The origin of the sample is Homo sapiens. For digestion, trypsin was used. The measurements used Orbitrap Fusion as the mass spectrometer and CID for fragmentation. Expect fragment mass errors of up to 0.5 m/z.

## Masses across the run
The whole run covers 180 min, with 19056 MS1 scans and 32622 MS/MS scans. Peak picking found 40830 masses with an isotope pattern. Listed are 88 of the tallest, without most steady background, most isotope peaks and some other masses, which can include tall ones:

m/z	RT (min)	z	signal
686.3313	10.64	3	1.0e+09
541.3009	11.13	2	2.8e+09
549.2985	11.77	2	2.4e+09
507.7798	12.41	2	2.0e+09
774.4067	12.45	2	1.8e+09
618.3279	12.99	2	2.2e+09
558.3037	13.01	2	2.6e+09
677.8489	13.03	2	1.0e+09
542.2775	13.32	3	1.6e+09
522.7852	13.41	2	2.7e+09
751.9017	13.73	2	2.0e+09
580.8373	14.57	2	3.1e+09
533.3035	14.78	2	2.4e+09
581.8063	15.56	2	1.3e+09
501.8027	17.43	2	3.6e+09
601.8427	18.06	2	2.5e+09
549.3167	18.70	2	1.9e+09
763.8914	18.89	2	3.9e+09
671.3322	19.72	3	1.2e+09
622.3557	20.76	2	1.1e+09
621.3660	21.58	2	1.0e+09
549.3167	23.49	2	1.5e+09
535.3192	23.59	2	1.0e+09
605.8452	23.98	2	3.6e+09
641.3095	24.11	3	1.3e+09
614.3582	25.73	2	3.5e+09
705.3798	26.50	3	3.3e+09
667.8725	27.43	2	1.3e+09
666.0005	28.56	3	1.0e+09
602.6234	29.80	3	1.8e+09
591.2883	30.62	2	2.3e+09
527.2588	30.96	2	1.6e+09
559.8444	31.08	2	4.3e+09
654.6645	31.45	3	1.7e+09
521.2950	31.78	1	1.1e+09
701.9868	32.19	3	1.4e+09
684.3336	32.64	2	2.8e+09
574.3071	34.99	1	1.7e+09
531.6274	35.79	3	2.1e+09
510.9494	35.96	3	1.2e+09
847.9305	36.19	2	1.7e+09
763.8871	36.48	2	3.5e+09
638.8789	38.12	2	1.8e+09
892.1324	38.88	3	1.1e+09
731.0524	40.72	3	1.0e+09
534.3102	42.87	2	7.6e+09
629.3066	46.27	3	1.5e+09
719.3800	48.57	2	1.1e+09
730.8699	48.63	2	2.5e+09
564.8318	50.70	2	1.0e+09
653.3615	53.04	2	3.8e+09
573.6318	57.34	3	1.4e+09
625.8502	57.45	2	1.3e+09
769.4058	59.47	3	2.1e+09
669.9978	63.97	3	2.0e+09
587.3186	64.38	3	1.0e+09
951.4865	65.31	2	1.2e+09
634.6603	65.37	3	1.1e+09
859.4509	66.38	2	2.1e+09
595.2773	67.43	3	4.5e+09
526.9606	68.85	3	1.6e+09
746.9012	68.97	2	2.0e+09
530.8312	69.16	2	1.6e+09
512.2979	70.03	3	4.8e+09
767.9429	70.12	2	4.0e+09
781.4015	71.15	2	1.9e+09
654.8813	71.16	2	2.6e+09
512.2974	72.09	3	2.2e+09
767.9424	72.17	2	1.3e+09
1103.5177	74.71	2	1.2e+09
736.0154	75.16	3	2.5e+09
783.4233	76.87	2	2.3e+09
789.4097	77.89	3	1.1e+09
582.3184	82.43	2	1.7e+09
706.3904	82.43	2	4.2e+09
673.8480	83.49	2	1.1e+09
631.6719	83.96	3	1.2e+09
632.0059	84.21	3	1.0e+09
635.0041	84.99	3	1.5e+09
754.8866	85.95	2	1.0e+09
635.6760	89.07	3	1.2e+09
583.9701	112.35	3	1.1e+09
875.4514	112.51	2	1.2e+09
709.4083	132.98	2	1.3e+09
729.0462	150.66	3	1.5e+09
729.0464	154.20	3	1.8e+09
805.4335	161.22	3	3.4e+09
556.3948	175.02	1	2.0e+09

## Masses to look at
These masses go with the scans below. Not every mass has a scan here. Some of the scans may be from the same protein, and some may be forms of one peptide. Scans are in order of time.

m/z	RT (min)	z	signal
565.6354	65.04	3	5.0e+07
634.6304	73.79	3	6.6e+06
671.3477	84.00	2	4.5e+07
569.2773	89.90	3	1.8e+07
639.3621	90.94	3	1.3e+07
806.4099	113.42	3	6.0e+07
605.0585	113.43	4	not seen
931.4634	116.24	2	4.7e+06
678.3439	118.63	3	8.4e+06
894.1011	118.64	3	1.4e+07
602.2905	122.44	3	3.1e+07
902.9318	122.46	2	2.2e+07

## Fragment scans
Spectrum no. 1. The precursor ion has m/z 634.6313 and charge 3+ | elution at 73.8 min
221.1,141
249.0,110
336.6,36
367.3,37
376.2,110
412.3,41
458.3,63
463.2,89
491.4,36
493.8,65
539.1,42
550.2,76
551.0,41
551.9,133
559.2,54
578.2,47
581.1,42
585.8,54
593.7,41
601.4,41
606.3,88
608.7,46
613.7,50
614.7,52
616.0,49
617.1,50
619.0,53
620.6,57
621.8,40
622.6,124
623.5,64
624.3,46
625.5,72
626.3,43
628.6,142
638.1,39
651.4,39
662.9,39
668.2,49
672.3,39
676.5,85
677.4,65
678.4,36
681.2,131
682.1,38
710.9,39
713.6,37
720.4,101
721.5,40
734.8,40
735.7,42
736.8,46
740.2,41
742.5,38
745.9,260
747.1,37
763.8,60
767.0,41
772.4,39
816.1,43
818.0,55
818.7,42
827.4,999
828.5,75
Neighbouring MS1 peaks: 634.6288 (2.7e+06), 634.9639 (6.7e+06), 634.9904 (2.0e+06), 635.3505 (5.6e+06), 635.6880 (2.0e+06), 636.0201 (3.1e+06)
Matched peaks: y1 = 376.2, y2 = 463.2, y3 = 578.2, y10++ = 681.2, y11++ = 745.9, y12++ = 827.4, y12+++ = 551.9, b2 = 249.0, b10++ = 606.3, b12++ = 720.4, a2 = 221.1, parent-H2O+++ = 628.6
Peptide call: TFYEDEMASHLDSK(tmt) (very high)

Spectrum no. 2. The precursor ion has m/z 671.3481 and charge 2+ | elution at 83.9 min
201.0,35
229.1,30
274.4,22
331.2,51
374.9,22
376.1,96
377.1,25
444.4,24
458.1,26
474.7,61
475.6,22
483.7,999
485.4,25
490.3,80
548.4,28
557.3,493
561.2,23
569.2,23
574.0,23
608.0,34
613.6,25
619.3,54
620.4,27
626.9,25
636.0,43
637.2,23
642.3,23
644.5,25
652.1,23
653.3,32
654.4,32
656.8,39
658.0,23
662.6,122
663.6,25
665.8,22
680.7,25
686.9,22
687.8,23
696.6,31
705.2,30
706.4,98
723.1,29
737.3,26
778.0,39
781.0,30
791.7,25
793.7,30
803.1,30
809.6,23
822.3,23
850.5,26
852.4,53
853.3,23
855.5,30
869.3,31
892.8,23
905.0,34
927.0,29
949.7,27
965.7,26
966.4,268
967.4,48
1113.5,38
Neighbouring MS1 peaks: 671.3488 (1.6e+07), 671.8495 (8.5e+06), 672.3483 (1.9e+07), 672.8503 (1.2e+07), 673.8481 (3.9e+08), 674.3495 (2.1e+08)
Matched peaks: y2 = 490.3, y3 = 619.3, y4 = 706.4, y5 = 869.3, y6++ = 483.7, y7 = 1113.5, y7++ = 557.3, b2 = 229.1, b6 = 723.1, a2 = 201.0, b3 or y1 = 376.1, y6 or b8 = 966.4, parent-H2O++ = 662.6, y3 isotope = 620.4
Peptide call: DIFPYSENK(tmt) (very high)

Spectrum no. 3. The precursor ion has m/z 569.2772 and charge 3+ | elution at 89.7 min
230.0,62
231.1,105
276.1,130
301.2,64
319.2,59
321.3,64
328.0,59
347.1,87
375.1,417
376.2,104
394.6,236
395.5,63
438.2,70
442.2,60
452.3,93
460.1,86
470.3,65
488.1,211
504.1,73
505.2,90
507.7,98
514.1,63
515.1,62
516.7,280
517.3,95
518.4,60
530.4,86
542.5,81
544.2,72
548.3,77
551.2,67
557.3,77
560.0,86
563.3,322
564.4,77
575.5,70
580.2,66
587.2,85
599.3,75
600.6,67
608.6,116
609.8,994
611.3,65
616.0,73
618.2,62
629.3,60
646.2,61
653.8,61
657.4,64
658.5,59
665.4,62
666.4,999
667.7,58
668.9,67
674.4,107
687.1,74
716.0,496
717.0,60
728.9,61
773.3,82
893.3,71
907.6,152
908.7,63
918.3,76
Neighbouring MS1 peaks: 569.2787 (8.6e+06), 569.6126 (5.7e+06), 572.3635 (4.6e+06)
Matched peaks: y4++ = 394.6, y5++ = 452.3, y6++ = 516.7, y7++ = 609.8, y8++ = 666.4, y9++ = 716.0, y10++ = 773.3, b2 = 276.1, b3 = 375.1, b4 = 488.1, b5 = 674.4, b7 = 918.3, y6-H2O++ = 507.7, a3 = 347.1, a4 or b7++ = 460.1, parent-H2O+++ = 563.3
Peptide call: C(cam)DVLWEDFHQK(tmt) (very high)

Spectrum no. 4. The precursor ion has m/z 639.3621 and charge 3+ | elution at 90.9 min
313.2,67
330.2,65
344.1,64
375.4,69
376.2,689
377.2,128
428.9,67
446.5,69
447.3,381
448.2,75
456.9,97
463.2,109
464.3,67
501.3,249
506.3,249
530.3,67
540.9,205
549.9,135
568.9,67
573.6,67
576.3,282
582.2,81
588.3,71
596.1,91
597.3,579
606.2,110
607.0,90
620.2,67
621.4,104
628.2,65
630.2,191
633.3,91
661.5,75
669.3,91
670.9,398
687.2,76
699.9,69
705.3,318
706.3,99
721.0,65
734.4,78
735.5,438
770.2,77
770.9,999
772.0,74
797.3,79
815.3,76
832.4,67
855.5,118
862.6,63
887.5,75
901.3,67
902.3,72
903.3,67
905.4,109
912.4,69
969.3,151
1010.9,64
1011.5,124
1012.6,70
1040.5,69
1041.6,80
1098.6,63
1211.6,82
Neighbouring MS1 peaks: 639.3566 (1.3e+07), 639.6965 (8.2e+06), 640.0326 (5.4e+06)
Matched peaks: y1 = 376.2, y2 = 447.3, y3 = 576.3, y4 = 705.3, y6 = 905.4, y9++ = 596.1, b3 = 501.3, b5 = 669.3, b7 = 855.5, b8 = 912.4, b8++ = 456.9, b9 = 1011.5, b9++ = 506.3, b10 = 1098.6, b10++ = 549.9, b11 = 1211.6, b11++ = 606.2, b12++ = 670.9, b13++ = 735.5, b14++ = 770.9, y6-H2O = 887.5, b10-H2O++ = 540.9, b11-H2O++ = 597.3, parent-H2O+++ = 633.3, y1 isotope = 377.2, y2 isotope = 448.2, y4 isotope = 706.3, b9 isotope = 1012.6
Peptide call: (tmt)-ATVPAGEGVSLEEAK(tmt) (very high)

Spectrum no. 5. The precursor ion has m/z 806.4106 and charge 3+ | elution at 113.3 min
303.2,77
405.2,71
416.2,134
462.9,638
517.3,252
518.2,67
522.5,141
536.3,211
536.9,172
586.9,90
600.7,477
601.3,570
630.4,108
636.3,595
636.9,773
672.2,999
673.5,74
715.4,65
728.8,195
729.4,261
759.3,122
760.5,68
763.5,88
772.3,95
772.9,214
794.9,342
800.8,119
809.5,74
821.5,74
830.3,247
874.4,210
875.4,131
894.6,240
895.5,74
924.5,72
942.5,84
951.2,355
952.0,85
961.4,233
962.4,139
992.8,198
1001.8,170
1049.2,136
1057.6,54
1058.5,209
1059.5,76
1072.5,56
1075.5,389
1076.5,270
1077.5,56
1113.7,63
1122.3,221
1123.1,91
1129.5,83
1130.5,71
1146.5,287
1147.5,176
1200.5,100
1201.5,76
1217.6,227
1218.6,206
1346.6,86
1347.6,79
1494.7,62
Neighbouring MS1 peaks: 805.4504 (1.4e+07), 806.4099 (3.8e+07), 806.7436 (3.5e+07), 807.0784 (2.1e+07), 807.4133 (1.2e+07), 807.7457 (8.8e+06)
Matched peaks: y2 = 303.2, y3 = 416.2, y4 = 517.3, y5 = 630.4, y6 = 759.3, y7 = 874.4, y8 = 961.4, y9 = 1075.5, y10 = 1146.5, y11 = 1217.6, y12 = 1346.6, b5 = 809.5, b5++ = 405.2, b6 = 924.5, b6++ = 462.9, b7++ = 536.3, b8 = 1200.5, b8++ = 600.7, b9++ = 636.3, b10++ = 672.2, b11++ = 728.8, b12++ = 772.3, b13++ = 830.3, b14++ = 894.6, b15++ = 951.2, b16++ = 1001.8, b18++ = 1122.3, y10-NH3 = 1129.5, b12-H2O++ = 763.5, b17-H2O++ = 1049.2, b17++ or y9-NH3 = 1058.5, y4 isotope = 518.2, y6 isotope = 760.5, y7 isotope = 875.4, y8 isotope = 962.4, y9 isotope = 1076.5, y10-NH3 isotope = 1130.5, y10 isotope = 1147.5, b8 isotope = 1201.5, y11 isotope = 1218.6, y12 isotope = 1347.6
Peptide call: (tmt)-VETLHDFEAANSDELTLQR (very high)

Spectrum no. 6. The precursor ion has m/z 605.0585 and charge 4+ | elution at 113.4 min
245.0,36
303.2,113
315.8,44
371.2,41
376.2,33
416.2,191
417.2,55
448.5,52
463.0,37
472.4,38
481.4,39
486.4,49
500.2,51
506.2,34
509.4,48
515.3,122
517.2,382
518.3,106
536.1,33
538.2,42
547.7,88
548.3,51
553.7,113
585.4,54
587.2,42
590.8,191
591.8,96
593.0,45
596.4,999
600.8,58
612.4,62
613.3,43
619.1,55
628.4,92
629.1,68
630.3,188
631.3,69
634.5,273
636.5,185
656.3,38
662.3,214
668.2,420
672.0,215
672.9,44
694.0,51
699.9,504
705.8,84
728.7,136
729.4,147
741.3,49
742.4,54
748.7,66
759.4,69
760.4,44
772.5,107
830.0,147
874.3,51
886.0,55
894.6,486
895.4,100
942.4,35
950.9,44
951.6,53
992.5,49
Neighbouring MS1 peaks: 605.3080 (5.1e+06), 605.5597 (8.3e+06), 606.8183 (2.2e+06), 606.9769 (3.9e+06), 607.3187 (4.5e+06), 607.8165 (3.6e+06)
Same neutral mass as scan 5, at another charge and at about the same time. Shared peaks include that scan's b14++, b15++, y2, y3, y4, y5, y6 and y7.
Matched peaks: y2 = 303.2, y3 = 416.2, y4 = 517.2, y5 = 630.3, y6 = 759.4, y7 = 874.3, y9++ = 538.2, b9++ = 636.5, b10++ = 672.0, b11++ = 729.4, b12++ = 772.5, b13++ = 830.0, b14++ = 894.6, b15++ = 950.9, y4-NH3 = 500.2, y5-H2O = 612.4, y6-H2O = 741.3, y3 isotope = 417.2, y4 isotope = 518.3, y5 isotope = 631.3, y6 isotope = 760.4
Peptide call: (tmt)-VETLHDFEAANSDELTLQR (very high)

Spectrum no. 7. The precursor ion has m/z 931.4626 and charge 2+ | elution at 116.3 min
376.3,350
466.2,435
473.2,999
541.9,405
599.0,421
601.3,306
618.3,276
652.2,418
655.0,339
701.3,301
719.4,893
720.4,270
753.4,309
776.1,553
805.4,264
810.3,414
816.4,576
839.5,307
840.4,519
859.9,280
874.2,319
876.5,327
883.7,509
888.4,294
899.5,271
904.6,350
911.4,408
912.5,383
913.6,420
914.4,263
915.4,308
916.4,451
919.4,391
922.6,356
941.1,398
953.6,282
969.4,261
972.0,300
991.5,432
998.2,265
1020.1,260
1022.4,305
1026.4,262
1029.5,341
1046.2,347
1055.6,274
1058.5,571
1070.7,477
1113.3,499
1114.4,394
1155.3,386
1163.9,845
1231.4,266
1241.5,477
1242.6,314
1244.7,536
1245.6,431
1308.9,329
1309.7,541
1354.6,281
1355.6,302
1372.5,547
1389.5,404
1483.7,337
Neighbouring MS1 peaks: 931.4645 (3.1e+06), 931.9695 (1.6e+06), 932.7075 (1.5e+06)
Matched peaks: y1 = 376.3, y2 = 473.2, y4 = 701.3, y5 = 816.4, y7 = 1058.5, y8 = 1244.7, b6 = 618.3, b9 = 1046.2, b12 = 1389.5, parent-H2O++ = 922.6, y8 isotope = 1245.6
Peptide call: GFNEGLWEIDNNPK(tmt) (moderate)

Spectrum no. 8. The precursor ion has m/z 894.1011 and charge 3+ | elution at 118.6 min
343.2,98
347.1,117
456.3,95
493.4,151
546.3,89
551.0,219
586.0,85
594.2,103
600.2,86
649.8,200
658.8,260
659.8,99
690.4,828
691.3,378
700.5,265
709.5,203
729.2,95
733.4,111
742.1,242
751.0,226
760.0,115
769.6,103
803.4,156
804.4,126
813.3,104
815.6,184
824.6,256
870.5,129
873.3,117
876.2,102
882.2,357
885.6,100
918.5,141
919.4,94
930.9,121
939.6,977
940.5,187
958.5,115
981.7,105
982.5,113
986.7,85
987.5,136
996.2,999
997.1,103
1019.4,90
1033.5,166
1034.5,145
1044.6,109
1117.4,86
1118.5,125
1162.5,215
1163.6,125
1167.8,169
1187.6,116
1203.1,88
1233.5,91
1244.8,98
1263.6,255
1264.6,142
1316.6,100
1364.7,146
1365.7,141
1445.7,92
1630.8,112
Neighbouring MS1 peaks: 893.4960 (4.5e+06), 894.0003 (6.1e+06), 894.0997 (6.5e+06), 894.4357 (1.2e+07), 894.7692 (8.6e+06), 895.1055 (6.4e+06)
Matched peaks: y3 = 347.1, y6 = 690.4, y7 = 803.4, y8 = 918.5, y9 = 1033.5, y10 = 1162.5, y11 = 1263.6, y12 = 1364.7, b1 = 343.2, b4 = 733.4, b5 = 870.5, b6++ = 493.4, b7++ = 551.0, b8 = 1187.6, b8++ = 594.2, b9 = 1316.6, b9++ = 658.8, b10++ = 709.5, b11++ = 760.0, b12++ = 824.6, b13++ = 882.2, b14++ = 939.6, b15++ = 996.2, b16++ = 1044.6, b17++ = 1118.5, b18++ = 1167.8, b19++ = 1203.1, b10-H2O++ = 700.5, b11-H2O++ = 751.0, b12-H2O++ = 815.6, b20-H2O++ = 1244.8, y6 isotope = 691.3, y8 isotope = 919.4, y10 isotope = 1163.6, y11 isotope = 1264.6, y12 isotope = 1365.7
Peptide call: (tmt)-LVYQHDDSETTEDDIPFVATR (very high)

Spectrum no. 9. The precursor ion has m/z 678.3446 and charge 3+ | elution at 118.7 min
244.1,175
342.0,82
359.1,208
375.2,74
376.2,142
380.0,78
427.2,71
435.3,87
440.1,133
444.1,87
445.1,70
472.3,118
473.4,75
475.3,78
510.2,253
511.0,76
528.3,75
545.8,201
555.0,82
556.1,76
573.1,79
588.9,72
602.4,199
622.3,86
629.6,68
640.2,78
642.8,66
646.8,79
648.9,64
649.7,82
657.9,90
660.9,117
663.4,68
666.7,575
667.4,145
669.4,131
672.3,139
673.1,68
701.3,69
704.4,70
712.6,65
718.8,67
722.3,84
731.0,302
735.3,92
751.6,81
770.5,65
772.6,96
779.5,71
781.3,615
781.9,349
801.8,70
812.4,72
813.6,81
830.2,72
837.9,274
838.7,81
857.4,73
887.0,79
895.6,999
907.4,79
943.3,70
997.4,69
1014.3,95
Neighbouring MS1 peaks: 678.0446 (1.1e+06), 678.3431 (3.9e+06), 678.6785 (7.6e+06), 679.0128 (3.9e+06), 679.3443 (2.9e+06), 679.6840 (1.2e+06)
Matched peaks: y1 = 376.2, y2 = 475.3, y3 = 622.3, y6++ = 510.2, y7++ = 545.8, y8++ = 602.4, y9++ = 666.7, y10++ = 731.0, y11++ = 781.3, y12++ = 837.9, y13++ = 895.6, b2 = 244.1, b3 = 359.1, b6 = 701.3, b7 = 830.2, b8 = 943.3, b9 = 1014.3, y9-H2O++ = 657.9, b9-NH3 = 997.4, b4 or b8++ = 472.3, parent-H2O+++ = 672.3
Peptide call: DQDLTQEIAMEHFVK(tmt) (very high)

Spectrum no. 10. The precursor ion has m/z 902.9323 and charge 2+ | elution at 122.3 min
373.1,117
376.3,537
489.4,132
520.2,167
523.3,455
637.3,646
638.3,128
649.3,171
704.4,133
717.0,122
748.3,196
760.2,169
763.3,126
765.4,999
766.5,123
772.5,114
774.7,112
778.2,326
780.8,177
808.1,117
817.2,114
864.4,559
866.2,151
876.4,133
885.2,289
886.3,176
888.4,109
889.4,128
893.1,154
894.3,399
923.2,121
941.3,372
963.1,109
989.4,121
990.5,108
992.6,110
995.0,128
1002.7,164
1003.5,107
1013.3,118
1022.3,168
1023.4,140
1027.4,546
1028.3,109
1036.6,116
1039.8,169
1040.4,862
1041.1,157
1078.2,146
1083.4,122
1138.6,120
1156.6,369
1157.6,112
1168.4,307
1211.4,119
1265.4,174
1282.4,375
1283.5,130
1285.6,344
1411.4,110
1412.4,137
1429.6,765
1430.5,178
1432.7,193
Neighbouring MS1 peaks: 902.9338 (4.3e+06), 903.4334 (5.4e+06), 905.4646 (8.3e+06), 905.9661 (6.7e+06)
Matched peaks: y1 = 376.3, y2 = 523.3, y3 = 637.3, y4 = 765.4, y5 = 864.4, y6 = 1027.4, y7 = 1156.6, y8 = 1285.6, y9 = 1432.7, y9++ = 717.0, b3 = 373.1, b4 = 520.2, b5 = 649.3, b6 = 778.2, b7 = 941.3, b8 = 1040.4, b9 = 1168.4, b10 = 1282.4, b11 = 1429.6, y7-H2O = 1138.6, b6-H2O = 760.2, b8-H2O = 1022.3, b10-NH3 = 1265.4, b11-NH3 = 1412.4, parent-H2O++ = 894.3, y3 isotope = 638.3, y4 isotope = 766.5, y6 isotope = 1028.3, y7 isotope = 1157.6, b10 isotope = 1283.5, b11 isotope = 1430.5
Peptide call: DEQFEEYVQNFK(tmt) (very high)

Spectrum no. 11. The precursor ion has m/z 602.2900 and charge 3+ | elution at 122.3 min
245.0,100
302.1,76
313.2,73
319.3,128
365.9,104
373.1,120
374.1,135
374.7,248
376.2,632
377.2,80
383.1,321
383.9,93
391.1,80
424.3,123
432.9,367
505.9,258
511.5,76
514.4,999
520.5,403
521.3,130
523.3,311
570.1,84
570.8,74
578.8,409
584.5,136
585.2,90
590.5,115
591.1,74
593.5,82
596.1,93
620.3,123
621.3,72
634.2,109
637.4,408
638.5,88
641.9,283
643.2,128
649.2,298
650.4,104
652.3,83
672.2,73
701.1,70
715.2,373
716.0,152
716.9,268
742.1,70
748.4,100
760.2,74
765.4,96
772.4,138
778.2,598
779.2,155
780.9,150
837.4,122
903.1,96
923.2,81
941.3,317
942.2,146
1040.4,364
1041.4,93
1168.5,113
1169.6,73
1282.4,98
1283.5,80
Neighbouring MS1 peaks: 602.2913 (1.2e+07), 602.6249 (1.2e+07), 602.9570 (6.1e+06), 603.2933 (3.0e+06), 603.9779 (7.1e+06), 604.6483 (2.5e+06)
The same neutral mass as scan 10, in a different charge state and at about the same time. Recurring here: scan 10's b8, b9, b10, y1, y2, y3, y4 and y9++.
Matched peaks: y1 = 376.2, y2 = 523.3, y3 = 637.4, y3++ = 319.3, y4 = 765.4, y4++ = 383.1, y5++ = 432.9, y6++ = 514.4, y7++ = 578.8, y8++ = 643.2, y9++ = 716.9, y10++ = 780.9, b2 = 245.0, b3 = 373.1, b5 = 649.2, b6 = 778.2, b7 = 941.3, b8 = 1040.4, b8++ = 520.5, b9 = 1168.5, b9++ = 585.2, b10 = 1282.4, b10++ = 641.9, b11++ = 715.2, y4-NH3 = 748.4, b6-H2O = 760.2, y1 isotope = 377.2, y3 isotope = 638.5, b5 isotope = 650.4, b6 isotope = 779.2, b7 isotope = 942.2, b8 isotope = 1041.4, b9 isotope = 1169.6, b10 isotope = 1283.5
Peptide call: DEQFEEYVQNFK(tmt) (very high)

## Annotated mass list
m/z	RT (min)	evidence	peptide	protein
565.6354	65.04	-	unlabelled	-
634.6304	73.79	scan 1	TFYEDEMASHLDSK(tmt)	AKAP8L
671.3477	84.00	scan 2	DIFPYSENK(tmt)	PSIP1
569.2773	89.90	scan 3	C(cam)DVLWEDFHQK(tmt)	AMPH
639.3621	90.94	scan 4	(tmt)-ATVPAGEGVSLEEAK(tmt)	AMPH
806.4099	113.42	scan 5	(tmt)-VETLHDFEAANSDELTLQR	AMPH
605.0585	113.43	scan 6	(tmt)-VETLHDFEAANSDELTLQR	AMPH
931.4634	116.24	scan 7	GFNEGLWEIDNNPK(tmt) (uncertain)	PSIP1, if the peptide is right
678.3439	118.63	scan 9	DQDLTQEIAMEHFVK(tmt)	AKAP8L
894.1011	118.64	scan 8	(tmt)-LVYQHDDSETTEDDIPFVATR	CSPG4
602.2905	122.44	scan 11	DEQFEEYVQNFK(tmt)	AMPH
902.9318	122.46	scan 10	DEQFEEYVQNFK(tmt)	AMPH

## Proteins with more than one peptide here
- Scans 1 and 9: 2 peptides of A-kinase anchor protein 8-like (AKAP8L, Q9ULX6). These scans cover residues 398-411 and 463-477 of its 646 residues.
- Scans 3, 4, 5, 6, 10 and 11: 4 peptides of Amphiphysin (AMPH, P49418). These scans cover residues 36-47, 102-112, 497-511 and 627-645 of its 695 residues.